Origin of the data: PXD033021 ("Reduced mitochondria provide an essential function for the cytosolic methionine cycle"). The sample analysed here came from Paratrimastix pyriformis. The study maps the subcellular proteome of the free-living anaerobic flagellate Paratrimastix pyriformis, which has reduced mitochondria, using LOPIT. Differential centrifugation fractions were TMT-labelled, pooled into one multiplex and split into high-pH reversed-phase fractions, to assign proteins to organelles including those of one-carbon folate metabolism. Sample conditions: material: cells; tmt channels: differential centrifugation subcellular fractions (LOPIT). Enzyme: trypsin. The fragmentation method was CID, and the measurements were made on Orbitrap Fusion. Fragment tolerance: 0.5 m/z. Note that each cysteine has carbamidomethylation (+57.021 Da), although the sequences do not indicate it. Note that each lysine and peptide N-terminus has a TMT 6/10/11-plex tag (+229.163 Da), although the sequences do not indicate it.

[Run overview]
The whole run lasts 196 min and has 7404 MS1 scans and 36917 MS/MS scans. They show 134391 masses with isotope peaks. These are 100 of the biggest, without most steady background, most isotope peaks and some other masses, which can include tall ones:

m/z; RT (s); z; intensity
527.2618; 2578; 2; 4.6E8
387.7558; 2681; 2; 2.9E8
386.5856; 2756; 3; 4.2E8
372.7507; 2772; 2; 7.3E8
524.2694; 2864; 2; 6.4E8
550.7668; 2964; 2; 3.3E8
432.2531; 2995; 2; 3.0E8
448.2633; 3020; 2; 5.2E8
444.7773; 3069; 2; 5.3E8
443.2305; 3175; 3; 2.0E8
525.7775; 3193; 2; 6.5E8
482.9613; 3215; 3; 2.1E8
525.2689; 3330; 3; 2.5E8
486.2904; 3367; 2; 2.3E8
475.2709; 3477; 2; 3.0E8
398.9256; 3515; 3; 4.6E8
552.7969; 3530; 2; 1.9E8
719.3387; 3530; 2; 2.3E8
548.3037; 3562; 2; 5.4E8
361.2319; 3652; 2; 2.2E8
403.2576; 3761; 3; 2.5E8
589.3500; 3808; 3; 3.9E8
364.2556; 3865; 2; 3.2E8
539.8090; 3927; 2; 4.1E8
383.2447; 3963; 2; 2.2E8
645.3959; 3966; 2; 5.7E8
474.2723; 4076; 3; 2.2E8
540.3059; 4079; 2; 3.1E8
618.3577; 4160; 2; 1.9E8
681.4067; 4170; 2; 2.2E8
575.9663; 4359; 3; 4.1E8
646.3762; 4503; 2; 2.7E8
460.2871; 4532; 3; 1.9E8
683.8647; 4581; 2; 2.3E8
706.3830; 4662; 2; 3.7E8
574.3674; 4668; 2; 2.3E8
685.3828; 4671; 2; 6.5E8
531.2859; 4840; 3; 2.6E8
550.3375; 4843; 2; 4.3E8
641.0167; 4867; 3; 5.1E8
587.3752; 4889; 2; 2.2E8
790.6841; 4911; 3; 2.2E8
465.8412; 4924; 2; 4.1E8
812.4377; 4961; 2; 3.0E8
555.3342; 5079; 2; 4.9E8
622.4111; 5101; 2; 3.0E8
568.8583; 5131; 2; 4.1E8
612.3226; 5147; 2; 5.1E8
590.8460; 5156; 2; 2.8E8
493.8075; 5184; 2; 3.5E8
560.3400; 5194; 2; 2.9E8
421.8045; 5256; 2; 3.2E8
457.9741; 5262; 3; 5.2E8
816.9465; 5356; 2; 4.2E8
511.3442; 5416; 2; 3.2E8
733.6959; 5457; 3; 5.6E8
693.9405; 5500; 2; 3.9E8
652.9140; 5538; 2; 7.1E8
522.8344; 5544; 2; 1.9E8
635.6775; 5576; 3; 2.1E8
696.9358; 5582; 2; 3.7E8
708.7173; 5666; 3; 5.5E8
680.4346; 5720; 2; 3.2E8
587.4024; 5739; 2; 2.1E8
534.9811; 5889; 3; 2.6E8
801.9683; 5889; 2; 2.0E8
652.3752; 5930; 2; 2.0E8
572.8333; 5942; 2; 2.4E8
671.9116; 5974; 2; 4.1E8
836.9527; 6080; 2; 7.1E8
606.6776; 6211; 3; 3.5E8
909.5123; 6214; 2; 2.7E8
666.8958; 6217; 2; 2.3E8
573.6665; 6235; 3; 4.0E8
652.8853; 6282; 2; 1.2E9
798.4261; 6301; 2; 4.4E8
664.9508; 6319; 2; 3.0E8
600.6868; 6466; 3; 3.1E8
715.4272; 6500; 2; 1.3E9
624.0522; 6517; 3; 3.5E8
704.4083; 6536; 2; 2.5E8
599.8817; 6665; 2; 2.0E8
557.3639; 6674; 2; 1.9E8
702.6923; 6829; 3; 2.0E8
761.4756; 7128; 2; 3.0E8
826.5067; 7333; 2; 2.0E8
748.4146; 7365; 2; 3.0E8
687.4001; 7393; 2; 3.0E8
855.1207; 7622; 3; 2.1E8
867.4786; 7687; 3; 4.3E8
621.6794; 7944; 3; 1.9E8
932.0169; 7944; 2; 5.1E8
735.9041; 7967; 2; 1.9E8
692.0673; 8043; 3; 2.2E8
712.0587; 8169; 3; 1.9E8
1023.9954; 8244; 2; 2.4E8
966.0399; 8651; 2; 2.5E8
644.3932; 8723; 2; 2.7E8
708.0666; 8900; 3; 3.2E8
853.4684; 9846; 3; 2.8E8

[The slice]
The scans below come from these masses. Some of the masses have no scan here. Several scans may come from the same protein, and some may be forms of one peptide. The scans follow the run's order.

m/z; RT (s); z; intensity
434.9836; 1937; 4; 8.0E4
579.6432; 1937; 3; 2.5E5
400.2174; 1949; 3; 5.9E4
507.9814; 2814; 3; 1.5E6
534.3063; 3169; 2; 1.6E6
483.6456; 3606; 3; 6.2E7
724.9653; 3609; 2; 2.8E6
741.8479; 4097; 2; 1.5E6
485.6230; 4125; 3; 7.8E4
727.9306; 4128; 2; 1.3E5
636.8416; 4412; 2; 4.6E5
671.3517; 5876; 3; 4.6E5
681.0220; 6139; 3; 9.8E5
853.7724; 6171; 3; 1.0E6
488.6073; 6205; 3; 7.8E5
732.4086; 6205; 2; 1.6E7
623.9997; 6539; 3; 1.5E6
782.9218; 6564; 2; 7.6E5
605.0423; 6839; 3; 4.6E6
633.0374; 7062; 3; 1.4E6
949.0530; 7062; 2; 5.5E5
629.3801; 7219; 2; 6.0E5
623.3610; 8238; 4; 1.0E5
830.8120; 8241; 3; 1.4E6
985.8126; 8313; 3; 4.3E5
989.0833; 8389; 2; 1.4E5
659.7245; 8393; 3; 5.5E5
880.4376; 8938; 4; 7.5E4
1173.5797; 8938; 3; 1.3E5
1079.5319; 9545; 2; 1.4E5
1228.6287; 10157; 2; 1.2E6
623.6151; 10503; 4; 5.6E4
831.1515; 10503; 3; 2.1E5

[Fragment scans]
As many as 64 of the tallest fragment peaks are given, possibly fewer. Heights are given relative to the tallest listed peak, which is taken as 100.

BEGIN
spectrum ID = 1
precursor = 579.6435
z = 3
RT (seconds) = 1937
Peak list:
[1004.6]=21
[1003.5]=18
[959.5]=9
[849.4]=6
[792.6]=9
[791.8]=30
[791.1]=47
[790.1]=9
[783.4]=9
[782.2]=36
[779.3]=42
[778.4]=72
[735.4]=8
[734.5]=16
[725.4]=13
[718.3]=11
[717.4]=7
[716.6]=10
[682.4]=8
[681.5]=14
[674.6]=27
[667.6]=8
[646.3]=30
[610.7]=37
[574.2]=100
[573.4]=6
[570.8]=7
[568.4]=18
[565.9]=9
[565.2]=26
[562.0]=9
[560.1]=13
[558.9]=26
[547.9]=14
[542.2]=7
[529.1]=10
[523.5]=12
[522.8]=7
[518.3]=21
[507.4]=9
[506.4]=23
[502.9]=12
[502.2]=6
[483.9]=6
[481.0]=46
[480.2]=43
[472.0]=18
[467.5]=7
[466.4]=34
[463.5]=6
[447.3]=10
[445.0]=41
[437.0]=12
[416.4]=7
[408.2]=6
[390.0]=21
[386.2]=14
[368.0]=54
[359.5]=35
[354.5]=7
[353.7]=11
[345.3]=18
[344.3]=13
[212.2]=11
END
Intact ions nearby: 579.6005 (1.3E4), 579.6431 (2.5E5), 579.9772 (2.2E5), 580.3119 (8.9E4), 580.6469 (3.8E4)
Rank 1: RHPNPGAPYAGTNR 0.99
Fragment annotation:
ion	m/z
b4 2+	368.0
b1	386.2
y7 2+ or y3	390.0
b6 2+	445.0
y4	447.3
b7 2+	480.2
y10 2+	502.2
y5	518.3
b2	523.5
b8 2+	529.1
b9 2+	610.7
b10 2+	646.3
b11 2+	674.6
y6	681.5
y6 isotope	682.4
b12 2+	725.4
b4	734.5
b4 isotope	735.4
y7	778.4
y7 isotope	779.3
b13 2+	782.2
y8	849.4
b7	959.5
y10	1003.5

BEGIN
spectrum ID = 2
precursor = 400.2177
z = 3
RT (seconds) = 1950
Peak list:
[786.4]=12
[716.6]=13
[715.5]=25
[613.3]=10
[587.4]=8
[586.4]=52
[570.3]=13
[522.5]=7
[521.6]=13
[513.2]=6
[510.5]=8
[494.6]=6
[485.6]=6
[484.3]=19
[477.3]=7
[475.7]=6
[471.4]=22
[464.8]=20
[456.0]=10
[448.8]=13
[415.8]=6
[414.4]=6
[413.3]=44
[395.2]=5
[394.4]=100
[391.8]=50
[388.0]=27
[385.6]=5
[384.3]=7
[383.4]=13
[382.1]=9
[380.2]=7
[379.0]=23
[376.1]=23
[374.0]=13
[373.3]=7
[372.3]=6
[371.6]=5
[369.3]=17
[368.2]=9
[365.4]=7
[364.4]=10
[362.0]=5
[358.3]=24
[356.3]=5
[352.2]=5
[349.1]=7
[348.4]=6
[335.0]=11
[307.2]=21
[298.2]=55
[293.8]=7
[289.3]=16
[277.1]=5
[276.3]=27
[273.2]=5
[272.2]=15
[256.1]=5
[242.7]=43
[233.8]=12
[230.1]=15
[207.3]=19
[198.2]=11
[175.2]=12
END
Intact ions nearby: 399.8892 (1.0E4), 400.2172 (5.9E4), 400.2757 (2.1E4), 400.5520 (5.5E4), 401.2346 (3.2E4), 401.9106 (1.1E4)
Rank 1: QLDEAHTR 0.99
Fragment annotation:
ion	m/z
y1	175.2
y3 2+	207.3
y4 2+	242.7
y2	276.3
y5-H2O 2+	298.2
y5 2+	307.2
b1 or b4 2+	358.3
y3	413.3
y3 isotope	414.4
b2	471.4
y4	484.3
b3	586.4
b3 isotope	587.4
y5	613.3
b4	715.5
b4 isotope	716.6

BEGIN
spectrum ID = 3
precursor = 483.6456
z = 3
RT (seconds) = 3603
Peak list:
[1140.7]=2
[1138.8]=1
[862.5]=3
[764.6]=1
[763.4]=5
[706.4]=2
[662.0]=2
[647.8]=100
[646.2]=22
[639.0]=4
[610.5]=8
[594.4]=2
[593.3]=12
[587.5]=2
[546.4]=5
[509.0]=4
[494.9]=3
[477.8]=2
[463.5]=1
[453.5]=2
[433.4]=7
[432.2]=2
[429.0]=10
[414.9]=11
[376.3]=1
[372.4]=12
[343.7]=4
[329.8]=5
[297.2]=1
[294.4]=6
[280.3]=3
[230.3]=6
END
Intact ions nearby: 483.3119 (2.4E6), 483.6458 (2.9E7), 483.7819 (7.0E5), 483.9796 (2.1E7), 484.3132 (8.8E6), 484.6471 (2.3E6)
Rank 1: KVGICGK 0.99
Fragment annotation:
ion	m/z
b1 2+	294.4
b2 2+	343.7
b3 2+	372.4
y1	376.3
b4 2+	429.0
y6 2+	432.2
y2	433.4
p-H2O 3+	477.8
b5 2+	509.0
b1	587.5
y3	593.3
y3 isotope	594.4
y4	706.4
y5	763.4
y6	862.5

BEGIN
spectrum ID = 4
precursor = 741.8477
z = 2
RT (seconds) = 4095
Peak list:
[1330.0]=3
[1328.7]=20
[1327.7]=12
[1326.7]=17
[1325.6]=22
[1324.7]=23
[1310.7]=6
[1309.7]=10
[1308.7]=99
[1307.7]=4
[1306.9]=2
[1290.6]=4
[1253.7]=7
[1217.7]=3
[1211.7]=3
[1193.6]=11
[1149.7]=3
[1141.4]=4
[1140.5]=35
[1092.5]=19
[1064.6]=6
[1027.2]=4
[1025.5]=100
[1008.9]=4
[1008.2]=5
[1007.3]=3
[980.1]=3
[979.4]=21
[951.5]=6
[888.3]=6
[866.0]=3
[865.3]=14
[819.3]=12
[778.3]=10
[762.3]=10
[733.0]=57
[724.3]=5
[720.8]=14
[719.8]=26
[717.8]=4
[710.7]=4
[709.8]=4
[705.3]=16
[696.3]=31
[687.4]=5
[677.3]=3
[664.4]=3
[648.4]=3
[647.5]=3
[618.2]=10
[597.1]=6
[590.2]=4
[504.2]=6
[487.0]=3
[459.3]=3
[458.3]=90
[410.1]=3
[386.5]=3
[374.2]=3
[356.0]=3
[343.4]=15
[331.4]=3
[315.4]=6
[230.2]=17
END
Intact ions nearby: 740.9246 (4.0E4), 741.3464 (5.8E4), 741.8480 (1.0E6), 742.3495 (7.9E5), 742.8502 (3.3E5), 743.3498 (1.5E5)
Rank 1: LDCSGGCLTDR 0.99
Fragment annotation:
ion	m/z
a1	315.4
b1	343.4
y3-NH3	374.2
b2	458.3
b2 isotope	459.3
a3	590.2
b3	618.2
y5	664.4
a4	677.3
b4-H2O	687.4
b4	705.3
p-H2O 2+	733.0
b5	762.3
y7	778.3
b6	819.3
y8	865.3
b7	979.4
y9-H2O	1007.3
y9	1025.5
a8	1064.6
b8	1092.5
y10	1140.5
y10 isotope	1141.4
b9	1193.6
b10-H2O	1290.6
b10	1308.7
b10 isotope	1309.7

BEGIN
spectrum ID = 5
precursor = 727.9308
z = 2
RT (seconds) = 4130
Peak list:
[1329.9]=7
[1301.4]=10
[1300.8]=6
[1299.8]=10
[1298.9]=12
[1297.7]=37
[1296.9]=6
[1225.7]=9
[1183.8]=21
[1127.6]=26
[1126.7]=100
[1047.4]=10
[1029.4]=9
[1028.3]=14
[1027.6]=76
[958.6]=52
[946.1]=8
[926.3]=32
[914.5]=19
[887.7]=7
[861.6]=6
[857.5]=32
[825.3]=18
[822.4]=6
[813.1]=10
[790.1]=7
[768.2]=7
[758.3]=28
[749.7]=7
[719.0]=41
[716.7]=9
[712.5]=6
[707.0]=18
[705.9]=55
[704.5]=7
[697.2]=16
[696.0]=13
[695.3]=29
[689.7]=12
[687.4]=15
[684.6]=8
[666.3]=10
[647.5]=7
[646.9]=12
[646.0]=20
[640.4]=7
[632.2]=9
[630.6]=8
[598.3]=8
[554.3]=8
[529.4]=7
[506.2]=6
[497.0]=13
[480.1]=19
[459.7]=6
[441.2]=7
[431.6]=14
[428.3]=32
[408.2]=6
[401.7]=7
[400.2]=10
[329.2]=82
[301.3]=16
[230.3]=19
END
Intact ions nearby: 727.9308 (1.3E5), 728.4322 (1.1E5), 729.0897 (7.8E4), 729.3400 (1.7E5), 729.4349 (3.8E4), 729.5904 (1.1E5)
Rank 1: VVTTGAVTPQPR 0.99
Fragment annotation:
ion	m/z
a1	301.3
b1	329.2
y3 or a2	400.2
b2	428.3
y4	497.0
b3	529.4
y5	598.3
b4	630.6
b5	687.4
y6	697.2
p-H2O 2+	719.0
b6	758.3
y8	825.3
b7	857.5
y9	926.3
b8	958.6
y10	1027.6
y11	1126.7
y11 isotope	1127.6
b10	1183.8

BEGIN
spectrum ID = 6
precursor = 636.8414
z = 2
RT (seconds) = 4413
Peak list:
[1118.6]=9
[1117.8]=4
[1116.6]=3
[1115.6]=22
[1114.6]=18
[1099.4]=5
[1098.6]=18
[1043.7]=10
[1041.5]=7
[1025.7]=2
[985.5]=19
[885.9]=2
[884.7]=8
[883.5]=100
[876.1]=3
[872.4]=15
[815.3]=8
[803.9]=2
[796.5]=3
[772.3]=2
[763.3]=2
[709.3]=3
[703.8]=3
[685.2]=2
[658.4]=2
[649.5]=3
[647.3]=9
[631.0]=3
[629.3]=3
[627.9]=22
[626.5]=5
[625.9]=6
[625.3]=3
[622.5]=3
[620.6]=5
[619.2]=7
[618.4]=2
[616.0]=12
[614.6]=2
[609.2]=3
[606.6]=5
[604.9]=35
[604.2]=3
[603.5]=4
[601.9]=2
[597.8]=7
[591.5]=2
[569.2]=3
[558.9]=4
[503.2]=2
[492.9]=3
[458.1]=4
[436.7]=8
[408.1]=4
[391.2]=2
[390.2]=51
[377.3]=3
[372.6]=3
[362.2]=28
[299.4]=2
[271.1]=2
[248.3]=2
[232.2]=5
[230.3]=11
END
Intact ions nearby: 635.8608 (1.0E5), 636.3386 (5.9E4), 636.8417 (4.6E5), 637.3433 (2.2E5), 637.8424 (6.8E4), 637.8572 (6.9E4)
Rank 1: CPCPAGLIR 0.99
Fragment annotation:
ion	m/z
a1	362.2
b1	390.2
b1 isotope	391.2
y6	626.5
p-H2O 2+	627.9
b3-H2O	629.3
b3	647.3
b5	815.3
b6	872.4
y8	883.5
b7	985.5
b8	1098.6
b8 isotope	1099.4

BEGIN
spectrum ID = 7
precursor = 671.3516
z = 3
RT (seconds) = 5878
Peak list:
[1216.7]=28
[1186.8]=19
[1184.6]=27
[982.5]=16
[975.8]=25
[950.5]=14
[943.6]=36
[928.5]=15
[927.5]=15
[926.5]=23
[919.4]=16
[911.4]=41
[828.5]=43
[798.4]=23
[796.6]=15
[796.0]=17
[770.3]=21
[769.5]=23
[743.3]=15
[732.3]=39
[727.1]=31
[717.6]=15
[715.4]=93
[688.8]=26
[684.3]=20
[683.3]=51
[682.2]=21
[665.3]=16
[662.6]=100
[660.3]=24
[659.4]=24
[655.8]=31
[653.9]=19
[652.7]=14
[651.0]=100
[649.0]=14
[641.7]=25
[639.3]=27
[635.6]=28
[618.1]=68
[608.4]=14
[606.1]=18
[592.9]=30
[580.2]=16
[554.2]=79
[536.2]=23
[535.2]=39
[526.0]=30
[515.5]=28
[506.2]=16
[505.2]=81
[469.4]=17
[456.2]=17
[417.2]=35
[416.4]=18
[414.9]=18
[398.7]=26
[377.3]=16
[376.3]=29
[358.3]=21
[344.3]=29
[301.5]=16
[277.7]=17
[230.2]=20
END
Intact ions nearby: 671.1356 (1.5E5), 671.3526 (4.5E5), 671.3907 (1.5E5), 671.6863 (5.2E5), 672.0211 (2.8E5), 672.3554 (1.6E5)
Rank 1: FQPILDSADLEHNQR 0.99
Fragment annotation:
ion	m/z
y4 2+	277.7
y6 2+	398.7
y3	417.2
y7 2+	456.2
b2	505.2
b2 isotope	506.2
y9 2+	535.2
y4	554.2
y10 2+	592.9
y5	683.3
y5 isotope	684.3
b4	715.4
b12 2+	798.4
b5	828.5
y7	911.4
b14 2+	919.4
b6-NH3	926.5
b6-NH3 isotope	927.5
b6	943.6
y8	982.5
y10	1184.6
b9	1216.7

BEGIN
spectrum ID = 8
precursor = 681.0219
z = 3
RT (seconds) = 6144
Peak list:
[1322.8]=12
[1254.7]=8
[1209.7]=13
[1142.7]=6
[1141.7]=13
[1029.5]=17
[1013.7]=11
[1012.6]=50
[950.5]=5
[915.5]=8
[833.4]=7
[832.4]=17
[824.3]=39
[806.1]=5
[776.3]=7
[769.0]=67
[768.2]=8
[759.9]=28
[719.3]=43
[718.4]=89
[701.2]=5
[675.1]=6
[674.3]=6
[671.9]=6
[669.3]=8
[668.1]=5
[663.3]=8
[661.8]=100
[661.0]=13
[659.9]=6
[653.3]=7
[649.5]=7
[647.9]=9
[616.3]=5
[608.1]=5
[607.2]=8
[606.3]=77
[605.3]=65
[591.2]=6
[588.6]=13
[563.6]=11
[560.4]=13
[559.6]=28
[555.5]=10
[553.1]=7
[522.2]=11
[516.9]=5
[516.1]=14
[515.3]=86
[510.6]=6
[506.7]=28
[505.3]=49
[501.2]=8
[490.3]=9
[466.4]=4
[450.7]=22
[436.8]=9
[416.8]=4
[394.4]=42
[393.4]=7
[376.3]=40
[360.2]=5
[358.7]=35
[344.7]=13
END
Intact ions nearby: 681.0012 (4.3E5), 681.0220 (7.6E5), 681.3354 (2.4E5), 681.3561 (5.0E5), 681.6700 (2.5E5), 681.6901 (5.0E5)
Rank 1: YCPN(deam)GQCVLITEK 0.80; alternatively YCPNGQ(deam)CVLITEK 0.15
Fragment annotation, assuming the first:
ion	m/z
y4 2+	360.2
y1	376.3
y5 2+	416.8
y6 2+	466.4
y2	505.3
b2	553.1
b7 2+	555.5
b8 2+	605.3
y3	606.3
y3 isotope	607.2
b9 2+	661.8
p-H2O 3+	675.1
b10 2+	718.4
b11-H2O 2+	759.9
b11 2+	769.0
y5	832.4
b6	950.5
b8	1209.7
b9	1322.8

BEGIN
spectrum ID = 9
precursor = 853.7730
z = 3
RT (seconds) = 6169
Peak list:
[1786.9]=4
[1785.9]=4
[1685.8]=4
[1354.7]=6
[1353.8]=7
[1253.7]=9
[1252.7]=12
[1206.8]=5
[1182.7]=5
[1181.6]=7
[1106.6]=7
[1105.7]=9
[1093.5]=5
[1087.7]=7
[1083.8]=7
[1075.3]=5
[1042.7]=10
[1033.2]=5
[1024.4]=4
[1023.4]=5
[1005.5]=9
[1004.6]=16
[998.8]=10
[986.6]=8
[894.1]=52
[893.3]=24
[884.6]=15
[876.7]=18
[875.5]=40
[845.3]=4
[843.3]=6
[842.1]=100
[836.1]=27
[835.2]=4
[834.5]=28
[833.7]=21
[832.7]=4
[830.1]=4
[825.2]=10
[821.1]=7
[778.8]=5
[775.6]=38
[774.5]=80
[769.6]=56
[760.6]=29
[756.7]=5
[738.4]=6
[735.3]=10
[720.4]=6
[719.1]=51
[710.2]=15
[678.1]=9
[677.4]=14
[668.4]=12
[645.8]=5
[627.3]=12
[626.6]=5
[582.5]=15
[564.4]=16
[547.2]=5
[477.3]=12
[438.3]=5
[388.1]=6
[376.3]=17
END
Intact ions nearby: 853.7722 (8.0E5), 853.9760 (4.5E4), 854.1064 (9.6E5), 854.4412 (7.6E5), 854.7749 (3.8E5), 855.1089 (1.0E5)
Rank 1: FDGSVCQSAATTTETPLSTK 0.99
Fragment annotation:
ion	m/z
y1	376.3
y6 2+	438.3
y2	477.3
y3	564.4
b11-H2O 2+	668.4
y4	677.4
b12-H2O 2+	719.1
b5	735.3
y5	774.5
y5 isotope	775.6
y6	875.5
y6 isotope	876.7
b15-H2O 2+	884.6
b15 2+	893.3
y7-H2O	986.6
b17 2+	998.8
y7	1004.6
y7 isotope	1005.5
b7	1023.4
b7 isotope	1024.4
b18-H2O 2+	1033.2
y8-H2O	1087.7
b8-NH3	1093.5
y8	1105.7
y8 isotope	1106.6
b9	1181.6
b9 isotope	1182.7
y9	1206.8
b10	1252.7
b10 isotope	1253.7
b11	1353.8
b11 isotope	1354.7
b15	1785.9
b15 isotope	1786.9

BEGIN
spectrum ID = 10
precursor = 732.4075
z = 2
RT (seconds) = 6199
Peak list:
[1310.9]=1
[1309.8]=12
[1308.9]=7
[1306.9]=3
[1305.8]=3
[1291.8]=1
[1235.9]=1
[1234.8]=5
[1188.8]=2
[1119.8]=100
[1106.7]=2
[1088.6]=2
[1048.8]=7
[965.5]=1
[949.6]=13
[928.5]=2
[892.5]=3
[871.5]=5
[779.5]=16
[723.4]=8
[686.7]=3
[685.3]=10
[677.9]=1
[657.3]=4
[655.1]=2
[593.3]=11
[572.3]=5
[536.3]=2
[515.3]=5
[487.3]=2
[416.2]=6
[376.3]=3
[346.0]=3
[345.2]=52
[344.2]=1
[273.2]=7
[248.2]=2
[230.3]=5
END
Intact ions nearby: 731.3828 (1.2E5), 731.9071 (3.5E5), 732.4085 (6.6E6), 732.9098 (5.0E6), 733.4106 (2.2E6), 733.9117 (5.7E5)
Rank 1: N(deam)AVGIWGCK 0.98
Fragment annotation:
ion	m/z
b1	345.2
y1	376.3
b2	416.2
a3	487.3
b3	515.3
y2	536.3
b4	572.3
y3	593.3
a5	657.3
b5	685.3
p-H2O 2+	723.4
y4	779.5
b6	871.5
y5	892.5
b7	928.5
y6	949.6
b8	1088.6
y8	1119.8

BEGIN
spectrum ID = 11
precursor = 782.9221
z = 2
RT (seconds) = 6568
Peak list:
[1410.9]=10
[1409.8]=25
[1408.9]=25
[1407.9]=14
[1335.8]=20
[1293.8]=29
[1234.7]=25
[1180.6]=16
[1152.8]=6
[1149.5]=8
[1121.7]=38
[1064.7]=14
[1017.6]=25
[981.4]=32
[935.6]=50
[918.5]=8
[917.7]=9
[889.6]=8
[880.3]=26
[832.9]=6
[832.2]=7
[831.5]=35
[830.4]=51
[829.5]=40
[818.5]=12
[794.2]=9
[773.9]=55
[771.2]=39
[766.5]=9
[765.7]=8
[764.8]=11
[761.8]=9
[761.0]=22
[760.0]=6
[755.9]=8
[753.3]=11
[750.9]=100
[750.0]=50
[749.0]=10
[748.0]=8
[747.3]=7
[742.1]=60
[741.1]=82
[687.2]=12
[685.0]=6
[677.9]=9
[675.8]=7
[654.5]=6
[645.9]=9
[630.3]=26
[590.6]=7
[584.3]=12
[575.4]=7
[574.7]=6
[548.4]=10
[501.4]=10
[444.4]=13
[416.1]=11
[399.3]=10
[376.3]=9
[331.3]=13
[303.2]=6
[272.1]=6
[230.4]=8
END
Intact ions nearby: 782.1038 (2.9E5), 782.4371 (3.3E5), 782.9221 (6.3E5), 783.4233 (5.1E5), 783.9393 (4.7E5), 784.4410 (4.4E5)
Rank 1: TLGEGMAQYLPR 0.99
Fragment annotation:
ion	m/z
y2	272.1
a1	303.2
b1	331.3
b2	444.4
b3	501.4
y4	548.4
b4	630.3
y6	747.3
p-H2O 2+	773.9
b6	818.5
b7	889.6
y8	935.6
b8	1017.6
y9	1064.7
y10	1121.7
a9	1152.8
b9	1180.6
y11	1234.7
b10	1293.8

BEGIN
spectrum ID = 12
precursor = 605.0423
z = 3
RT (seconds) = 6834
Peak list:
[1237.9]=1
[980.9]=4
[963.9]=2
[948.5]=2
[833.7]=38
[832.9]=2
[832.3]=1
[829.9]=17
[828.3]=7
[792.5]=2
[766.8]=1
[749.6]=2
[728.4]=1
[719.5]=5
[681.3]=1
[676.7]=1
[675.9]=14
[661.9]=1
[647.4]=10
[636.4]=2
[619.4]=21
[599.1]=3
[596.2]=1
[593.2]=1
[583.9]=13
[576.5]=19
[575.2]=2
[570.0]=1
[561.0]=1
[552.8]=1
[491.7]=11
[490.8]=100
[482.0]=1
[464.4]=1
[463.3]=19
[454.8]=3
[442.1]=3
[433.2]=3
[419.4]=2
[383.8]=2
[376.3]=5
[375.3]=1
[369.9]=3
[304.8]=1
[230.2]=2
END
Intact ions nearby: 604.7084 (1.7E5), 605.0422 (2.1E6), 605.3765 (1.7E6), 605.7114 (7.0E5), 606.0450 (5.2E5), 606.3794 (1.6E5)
Rank 1: GRPIIVDWALSK 0.99
Fragment annotation:
ion	m/z
y1	376.3
b6 2+	433.2
y2	463.3
y2 isotope	464.4
b7 2+	490.8
y3	576.5
b8 2+	583.9
p-H2O 3+	599.1
b9 2+	619.4
b4-NH3	636.4
y4	647.4
b10 2+	675.9
b11 2+	719.5
y5	833.7
y6	948.5

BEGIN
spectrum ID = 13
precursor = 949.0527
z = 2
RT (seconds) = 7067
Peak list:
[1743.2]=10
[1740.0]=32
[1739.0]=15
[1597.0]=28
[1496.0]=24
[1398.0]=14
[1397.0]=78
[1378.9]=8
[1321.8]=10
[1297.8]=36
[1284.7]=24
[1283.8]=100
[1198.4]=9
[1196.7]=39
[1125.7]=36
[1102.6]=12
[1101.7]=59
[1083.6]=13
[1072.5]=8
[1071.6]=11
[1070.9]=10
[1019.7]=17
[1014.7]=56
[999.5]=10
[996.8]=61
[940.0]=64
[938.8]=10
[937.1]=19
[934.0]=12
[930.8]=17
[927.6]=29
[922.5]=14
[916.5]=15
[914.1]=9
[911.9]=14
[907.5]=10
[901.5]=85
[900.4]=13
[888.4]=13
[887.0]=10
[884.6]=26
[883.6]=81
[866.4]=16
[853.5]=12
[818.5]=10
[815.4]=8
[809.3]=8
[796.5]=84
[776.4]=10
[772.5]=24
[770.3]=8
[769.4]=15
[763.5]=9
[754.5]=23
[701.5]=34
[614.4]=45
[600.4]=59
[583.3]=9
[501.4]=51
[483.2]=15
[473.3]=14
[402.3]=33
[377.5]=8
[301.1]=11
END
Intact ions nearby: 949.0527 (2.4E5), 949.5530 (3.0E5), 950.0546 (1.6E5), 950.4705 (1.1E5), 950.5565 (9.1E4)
Rank 1: ATVISAELSPVPSLQR 0.99
Fragment annotation:
ion	m/z
b1	301.1
b2	402.3
a3	473.3
b3	501.4
y5-NH3	583.3
y5	600.4
b4	614.4
b5	701.5
b6-H2O	754.5
b6	772.5
y7	796.5
y8	883.6
y8 isotope	884.6
b7	901.5
p-H2O 2+	940.0
y9	996.8
b8	1014.7
b9-H2O	1083.6
b9	1101.7
b9 isotope	1102.6
y10	1125.7
y11	1196.7
y12	1283.8
y12 isotope	1284.7
b11	1297.8
y13-H2O	1378.9
y13	1397.0
y13 isotope	1398.0
y14	1496.0
y15	1597.0

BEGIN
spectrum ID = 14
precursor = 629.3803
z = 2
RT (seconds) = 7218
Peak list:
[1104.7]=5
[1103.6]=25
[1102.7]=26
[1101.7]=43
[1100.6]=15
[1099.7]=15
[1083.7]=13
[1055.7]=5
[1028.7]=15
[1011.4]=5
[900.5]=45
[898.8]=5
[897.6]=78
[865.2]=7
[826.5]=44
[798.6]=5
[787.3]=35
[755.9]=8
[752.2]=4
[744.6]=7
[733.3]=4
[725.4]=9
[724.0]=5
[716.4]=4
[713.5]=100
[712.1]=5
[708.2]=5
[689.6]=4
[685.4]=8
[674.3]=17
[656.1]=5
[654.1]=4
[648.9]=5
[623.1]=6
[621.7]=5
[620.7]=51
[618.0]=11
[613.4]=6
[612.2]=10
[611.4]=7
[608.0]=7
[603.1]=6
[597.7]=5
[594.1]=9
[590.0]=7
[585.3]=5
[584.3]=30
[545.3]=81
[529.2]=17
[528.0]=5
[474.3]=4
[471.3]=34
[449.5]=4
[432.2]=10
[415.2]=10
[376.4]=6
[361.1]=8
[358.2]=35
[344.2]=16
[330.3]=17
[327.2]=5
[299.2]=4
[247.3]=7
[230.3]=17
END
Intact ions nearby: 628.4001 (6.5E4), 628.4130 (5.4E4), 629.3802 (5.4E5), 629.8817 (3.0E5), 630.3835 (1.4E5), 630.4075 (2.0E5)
Rank 1: QLLEIAWR 0.99
Fragment annotation:
ion	m/z
a1	330.3
y2-NH3	344.2
b1	358.2
y2	361.1
y3-NH3	415.2
y3	432.2
b2	471.3
y4	545.3
b3	584.3
b3 isotope	585.3
p-H2O 2+	620.7
y5	674.3
b4	713.5
y6	787.3
a5	798.6
b5	826.5
b6	897.6
y7	900.5
a7	1055.7
b7	1083.7

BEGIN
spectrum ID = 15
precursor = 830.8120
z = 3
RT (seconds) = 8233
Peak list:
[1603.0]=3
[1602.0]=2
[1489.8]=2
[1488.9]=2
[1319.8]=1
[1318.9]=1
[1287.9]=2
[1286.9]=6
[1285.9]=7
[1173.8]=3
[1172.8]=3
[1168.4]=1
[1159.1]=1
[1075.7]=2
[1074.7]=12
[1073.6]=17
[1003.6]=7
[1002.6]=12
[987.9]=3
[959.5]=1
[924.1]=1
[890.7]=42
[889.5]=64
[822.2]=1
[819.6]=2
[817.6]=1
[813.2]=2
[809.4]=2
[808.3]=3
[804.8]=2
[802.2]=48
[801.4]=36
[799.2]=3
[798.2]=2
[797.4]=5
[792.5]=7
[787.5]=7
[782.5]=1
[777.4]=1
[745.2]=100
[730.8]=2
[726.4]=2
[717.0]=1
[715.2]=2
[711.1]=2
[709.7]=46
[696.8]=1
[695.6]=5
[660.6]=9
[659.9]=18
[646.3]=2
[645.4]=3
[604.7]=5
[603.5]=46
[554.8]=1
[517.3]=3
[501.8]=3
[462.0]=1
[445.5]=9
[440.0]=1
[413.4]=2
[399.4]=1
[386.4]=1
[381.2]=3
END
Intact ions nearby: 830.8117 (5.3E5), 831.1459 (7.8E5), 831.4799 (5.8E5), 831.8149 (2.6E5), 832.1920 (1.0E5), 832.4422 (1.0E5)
Rank 1: RPGWVPPADLVALPFQTQIR 0.99
Fragment annotation:
ion	m/z
y7 2+	445.5
y8 2+	501.8
y4	517.3
b9 2+	603.5
y5	645.4
b10 2+	659.9
b11 2+	709.7
b12 2+	745.2
y6	792.5
b13 2+	801.4
y7	889.5
b16 2+	987.9
y8	1002.6
y8 isotope	1003.6
y9	1073.6
y9 isotope	1074.7
y10	1172.8
y10 isotope	1173.8
y11	1285.9
y11 isotope	1286.9
b12	1488.9
b13	1602.0
b13 isotope	1603.0

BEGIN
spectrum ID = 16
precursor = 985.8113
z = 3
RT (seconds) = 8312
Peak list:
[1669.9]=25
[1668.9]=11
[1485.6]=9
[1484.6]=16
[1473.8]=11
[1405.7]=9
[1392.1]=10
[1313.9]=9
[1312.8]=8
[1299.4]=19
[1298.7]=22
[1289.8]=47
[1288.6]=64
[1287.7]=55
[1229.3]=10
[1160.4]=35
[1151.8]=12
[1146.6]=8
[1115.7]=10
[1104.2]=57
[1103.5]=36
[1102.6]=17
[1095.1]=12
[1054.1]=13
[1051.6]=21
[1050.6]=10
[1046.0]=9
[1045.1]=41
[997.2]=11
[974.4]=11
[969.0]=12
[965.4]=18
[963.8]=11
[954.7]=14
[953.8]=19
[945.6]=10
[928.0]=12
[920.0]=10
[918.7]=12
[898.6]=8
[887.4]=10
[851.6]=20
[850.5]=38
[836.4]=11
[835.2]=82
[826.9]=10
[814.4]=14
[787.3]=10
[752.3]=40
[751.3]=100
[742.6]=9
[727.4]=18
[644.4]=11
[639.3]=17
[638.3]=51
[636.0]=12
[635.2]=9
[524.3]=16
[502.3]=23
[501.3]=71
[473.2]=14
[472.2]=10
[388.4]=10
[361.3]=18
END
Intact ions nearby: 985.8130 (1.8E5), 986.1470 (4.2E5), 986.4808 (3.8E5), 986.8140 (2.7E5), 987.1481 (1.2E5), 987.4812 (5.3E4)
Rank 1: SALPECGGTGQPVCDFSLVLNYDAR 0.99
Fragment annotation:
ion	m/z
y3	361.3
b2	388.4
b3	501.3
b3 isotope	502.3
y4	524.3
y5	638.3
y5 isotope	639.3
b5	727.4
b13 2+	742.6
y6	751.3
y6 isotope	752.3
y14 2+	835.2
y7	850.5
y7 isotope	851.6
b6	887.4
y16-H2O 2+	918.7
y8-H2O	945.6
b16 2+	953.8
y8	963.8
b17 2+	997.2
y9	1050.6
b9	1102.6
b19 2+	1103.5
b11	1287.7
y11	1312.8
y14	1668.9

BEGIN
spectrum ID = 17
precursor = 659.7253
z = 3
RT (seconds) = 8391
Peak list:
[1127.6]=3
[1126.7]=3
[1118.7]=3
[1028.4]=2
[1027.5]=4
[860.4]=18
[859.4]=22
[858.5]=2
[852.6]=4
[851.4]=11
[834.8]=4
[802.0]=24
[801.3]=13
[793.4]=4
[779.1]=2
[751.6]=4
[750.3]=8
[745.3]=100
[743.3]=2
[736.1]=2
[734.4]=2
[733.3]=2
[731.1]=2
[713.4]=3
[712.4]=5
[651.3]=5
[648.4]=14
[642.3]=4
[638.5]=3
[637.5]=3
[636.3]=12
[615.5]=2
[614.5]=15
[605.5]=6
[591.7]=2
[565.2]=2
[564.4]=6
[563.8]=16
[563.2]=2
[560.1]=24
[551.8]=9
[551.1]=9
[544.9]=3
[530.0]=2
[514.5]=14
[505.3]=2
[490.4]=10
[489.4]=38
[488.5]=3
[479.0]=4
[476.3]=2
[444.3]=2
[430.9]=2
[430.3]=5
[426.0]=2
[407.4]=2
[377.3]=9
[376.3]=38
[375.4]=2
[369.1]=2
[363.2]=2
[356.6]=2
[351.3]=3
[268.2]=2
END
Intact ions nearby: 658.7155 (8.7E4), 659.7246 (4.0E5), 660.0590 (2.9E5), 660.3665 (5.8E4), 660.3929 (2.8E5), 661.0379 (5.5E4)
Rank 1: TLPNGFPAVTNFIK 0.99
Fragment annotation:
ion	m/z
y1	376.3
y1 isotope	377.3
b2	444.3
y2	489.4
y2 isotope	490.4
b8 2+	514.5
y8-H2O 2+ or y8-NH3 2+	551.1
y8 2+	560.1
b9 2+	563.8
b10 2+	614.5
y3	636.3
y3 isotope	637.5
b5	712.4
b5 isotope	713.4
y4-NH3	733.3
b12 2+	745.3
y4	750.3
b13 2+	801.3
y5	851.4
y5 isotope	852.6
b6	859.4
b8	1027.5
b8 isotope	1028.4
y8	1118.7
b9	1126.7

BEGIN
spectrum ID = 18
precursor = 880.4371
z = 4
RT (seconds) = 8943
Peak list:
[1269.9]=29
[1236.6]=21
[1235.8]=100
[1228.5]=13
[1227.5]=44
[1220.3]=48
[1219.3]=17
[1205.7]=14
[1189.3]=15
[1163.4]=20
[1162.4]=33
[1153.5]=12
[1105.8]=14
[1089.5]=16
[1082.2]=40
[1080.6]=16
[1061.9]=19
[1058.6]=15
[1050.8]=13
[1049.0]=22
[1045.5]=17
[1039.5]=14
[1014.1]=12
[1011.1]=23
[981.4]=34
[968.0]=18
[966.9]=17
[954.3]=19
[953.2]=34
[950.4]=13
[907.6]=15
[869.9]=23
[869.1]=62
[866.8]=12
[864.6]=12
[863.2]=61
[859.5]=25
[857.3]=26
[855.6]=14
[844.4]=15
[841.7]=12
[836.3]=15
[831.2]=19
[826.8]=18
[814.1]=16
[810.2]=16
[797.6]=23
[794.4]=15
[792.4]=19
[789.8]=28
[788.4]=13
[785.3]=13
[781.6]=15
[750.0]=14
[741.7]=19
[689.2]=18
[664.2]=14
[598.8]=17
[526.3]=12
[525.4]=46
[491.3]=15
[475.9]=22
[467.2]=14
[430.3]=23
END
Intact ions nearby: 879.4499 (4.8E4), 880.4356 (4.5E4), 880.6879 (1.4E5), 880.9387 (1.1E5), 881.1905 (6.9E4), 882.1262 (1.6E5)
Rank 1: SLYDQNVFSNTLIGEHYLDVGNFCNITR 0.99
Fragment annotation:
ion	m/z
b2	430.3
b7 2+	525.4
y6-H2O	792.4
y6	810.2
b5	836.3
y22 3+	857.3
b13 2+	863.2
y14 2+	869.1
b6	950.4
y8	981.4
y17 2+	1011.1
y18 2+	1061.9
y9	1080.6
y20 2+	1162.4
b19 2+	1220.3
y21 2+	1235.8
b20 2+	1269.9

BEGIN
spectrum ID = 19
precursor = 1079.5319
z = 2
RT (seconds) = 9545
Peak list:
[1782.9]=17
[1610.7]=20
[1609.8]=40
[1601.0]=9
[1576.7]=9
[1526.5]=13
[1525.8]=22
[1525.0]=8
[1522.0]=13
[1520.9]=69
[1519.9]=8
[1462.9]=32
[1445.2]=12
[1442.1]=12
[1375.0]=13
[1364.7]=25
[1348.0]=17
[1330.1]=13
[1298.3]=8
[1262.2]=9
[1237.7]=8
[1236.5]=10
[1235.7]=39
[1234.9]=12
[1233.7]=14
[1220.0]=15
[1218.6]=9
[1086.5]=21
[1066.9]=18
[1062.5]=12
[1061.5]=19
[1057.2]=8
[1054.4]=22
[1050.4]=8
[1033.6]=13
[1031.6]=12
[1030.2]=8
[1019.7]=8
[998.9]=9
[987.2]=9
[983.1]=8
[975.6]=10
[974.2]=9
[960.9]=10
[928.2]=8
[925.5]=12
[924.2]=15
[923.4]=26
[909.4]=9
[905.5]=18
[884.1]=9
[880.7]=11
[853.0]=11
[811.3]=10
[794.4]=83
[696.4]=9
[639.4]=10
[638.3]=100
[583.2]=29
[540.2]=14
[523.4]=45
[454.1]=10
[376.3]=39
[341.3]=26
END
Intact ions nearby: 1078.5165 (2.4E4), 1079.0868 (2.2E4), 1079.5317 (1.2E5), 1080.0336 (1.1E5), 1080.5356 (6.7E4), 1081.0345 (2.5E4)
Rank 1: no reliable match

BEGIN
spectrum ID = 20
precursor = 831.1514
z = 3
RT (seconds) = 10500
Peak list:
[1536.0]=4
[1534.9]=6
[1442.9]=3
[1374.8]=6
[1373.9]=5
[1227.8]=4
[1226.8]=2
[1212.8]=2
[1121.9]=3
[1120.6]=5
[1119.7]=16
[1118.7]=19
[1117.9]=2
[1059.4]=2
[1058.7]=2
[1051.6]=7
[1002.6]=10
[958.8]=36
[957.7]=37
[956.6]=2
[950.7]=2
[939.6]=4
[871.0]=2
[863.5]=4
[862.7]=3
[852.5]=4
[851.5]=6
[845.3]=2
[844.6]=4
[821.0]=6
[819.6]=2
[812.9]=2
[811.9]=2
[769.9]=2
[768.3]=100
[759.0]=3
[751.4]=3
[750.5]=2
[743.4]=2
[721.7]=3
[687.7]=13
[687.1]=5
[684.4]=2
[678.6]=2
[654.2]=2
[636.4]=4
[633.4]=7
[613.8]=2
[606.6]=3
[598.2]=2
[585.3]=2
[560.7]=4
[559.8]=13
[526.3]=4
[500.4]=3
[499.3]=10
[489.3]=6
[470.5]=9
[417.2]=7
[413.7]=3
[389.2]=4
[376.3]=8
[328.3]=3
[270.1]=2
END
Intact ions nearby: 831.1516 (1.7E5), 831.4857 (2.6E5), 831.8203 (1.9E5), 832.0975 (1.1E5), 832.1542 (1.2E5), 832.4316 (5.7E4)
Relative to scan 17, this peptide measures about 514.28 Da heavier. Shared peaks include that scan's y1, y2, y3, y4, y5, y8 and y8 2+. Moved by the same mass, divided by the ion's charge: scan 17's b5 to 1226.8 (b10 here), b6 to 1373.9 (b11 here), b9 2+ to 821.0 (b14 2+ here).
Rank 1: VAVPFTLPN(deam)GFPAVTNFIK 0.95
Fragment annotation:
ion	m/z
y1	376.3
b7-H2O 2+	470.5
y2	489.3
b3	499.3
b3 isotope	500.4
y8 2+	559.8
b9 2+	585.3
y9 2+	633.4
y3	636.4
b11 2+	687.7
b5	743.4
y4	750.5
y12-H2O 2+	759.0
y12 2+	768.3
b14 2+	821.0
b6	844.6
y5	851.5
y5 isotope	852.5
b15-H2O 2+	862.7
y6	950.7
b7	957.7
y8	1118.7
y8 isotope	1119.7
b10	1226.8
b11	1373.9
y12	1534.9
y12 isotope	1536.0

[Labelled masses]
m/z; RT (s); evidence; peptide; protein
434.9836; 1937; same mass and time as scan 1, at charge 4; RHPNPGAPYAGTNR; RING-type E3 ubiquitin transferase (A0ABQ8UZ66)
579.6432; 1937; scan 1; RHPNPGAPYAGTNR; RING-type E3 ubiquitin transferase (A0ABQ8UZ66)
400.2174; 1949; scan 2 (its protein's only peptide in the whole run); QLDEAHTR; Uncharacterized protein (A0ABQ8UK83) (rests on one peptide)
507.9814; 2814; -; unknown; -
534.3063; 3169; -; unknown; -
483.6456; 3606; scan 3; KVGICGK; Large subunit ribosomal protein L37A (A0ABQ9YMS9)
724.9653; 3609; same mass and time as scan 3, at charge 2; KVGICGK; Large subunit ribosomal protein L37A (A0ABQ9YMS9)
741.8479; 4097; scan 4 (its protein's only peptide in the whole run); LDCSGGCLTDR; Calcium/proton exchanger (A0ABQ8UKY3) (rests on one peptide)
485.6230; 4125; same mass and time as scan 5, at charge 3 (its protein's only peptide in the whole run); VVTTGAVTPQPR; Uncharacterized protein (A0ABQ8UL07) (rests on one peptide)
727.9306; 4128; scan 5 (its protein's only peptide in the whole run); VVTTGAVTPQPR; Uncharacterized protein (A0ABQ8UL07) (rests on one peptide)
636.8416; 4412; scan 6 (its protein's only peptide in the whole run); CPCPAGLIR; Uncharacterized protein (A0ABQ8UUQ0) (rests on one peptide)
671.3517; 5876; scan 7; FQPILDSADLEHNQR; Uncharacterized protein (A0ABQ8UR90)
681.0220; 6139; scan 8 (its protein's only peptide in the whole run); YCPN(deam)GQCVLITEK (site uncertain); Uncharacterized protein (A0ABQ8UUQ0) (rests on one peptide)
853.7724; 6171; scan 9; FDGSVCQSAATTTETPLSTK; Uncharacterized protein (A0ABQ8UR90)
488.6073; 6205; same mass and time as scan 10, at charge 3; N(deam)AVGIWGCK; Large subunit ribosomal protein L37A (A0ABQ9YMS9)
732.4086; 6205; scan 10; N(deam)AVGIWGCK; Large subunit ribosomal protein L37A (A0ABQ9YMS9)
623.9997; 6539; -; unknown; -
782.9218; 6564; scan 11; TLGEGMAQYLPR; RING-type E3 ubiquitin transferase (A0ABQ8UZ66)
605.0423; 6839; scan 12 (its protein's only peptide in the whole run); GRPIIVDWALSK; RRM domain-containing protein (A0ABQ8UXG9) (rests on one peptide)
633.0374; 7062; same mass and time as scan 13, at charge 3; ATVISAELSPVPSLQR; Uncharacterized protein (A0ABQ8UR90)
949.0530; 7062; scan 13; ATVISAELSPVPSLQR; Uncharacterized protein (A0ABQ8UR90)
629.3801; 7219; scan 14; QLLEIAWR; RING-type E3 ubiquitin transferase (A0ABQ8UZ66)
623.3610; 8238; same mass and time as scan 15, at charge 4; RPGWVPPADLVALPFQTQIR; RING-type E3 ubiquitin transferase (A0ABQ8UZ66)
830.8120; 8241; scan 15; RPGWVPPADLVALPFQTQIR; RING-type E3 ubiquitin transferase (A0ABQ8UZ66)
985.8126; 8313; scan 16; SALPECGGTGQPVCDFSLVLNYDAR; Uncharacterized protein (A0ABQ8UR90)
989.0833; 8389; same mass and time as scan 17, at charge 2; TLPNGFPAVTNFIK; Strictosidine synthase (A0ABQ8UBE0)
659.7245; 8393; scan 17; TLPNGFPAVTNFIK; Strictosidine synthase (A0ABQ8UBE0)
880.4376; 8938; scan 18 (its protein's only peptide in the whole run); SLYDQNVFSNTLIGEHYLDVGNFCNITR; C2 domain-containing protein (A0ABQ8UP78) (rests on one peptide)
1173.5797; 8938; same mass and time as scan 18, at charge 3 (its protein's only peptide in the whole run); SLYDQNVFSNTLIGEHYLDVGNFCNITR; C2 domain-containing protein (A0ABQ8UP78) (rests on one peptide)
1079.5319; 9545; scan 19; unknown; -
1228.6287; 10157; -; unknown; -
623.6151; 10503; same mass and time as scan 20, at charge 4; VAVPFTLPN(deam)GFPAVTNFIK; Strictosidine synthase (A0ABQ8UBE0)
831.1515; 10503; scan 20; VAVPFTLPN(deam)GFPAVTNFIK; Strictosidine synthase (A0ABQ8UBE0)

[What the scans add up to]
- Scans 1, 11, 14 and 15: 4 peptides of RING-type E3 ubiquitin transferase (PAPYR_300, A0ABQ8UZ66). These scans cover residues 177-190, 205-212, 507-518 and 852-871 of its 1088 residues.
- Scans 3 and 10: 2 peptides of Large subunit ribosomal protein L37A (PAPYR_6528, A0ABQ9YMS9). These scans cover residues 12-18 and 55-63 of its 96 residues.
- Scans 6 and 8: 2 peptides of Uncharacterized protein (PAPYR_3500, A0ABQ8UUQ0). These scans cover residues 72-84 and 139-147 of its 265 residues.
- Scans 7, 9, 13 and 16: 4 peptides of Uncharacterized protein (PAPYR_1766, A0ABQ8UR90). These scans cover residues 135-149, 545-569, 705-720 and 1058-1077 of its 1503 residues.
- Scans 17 and 20: 2 peptides of Strictosidine synthase (PAPYR_8090, A0ABQ8UBE0). These scans cover residues 59-77 of its 264 residues.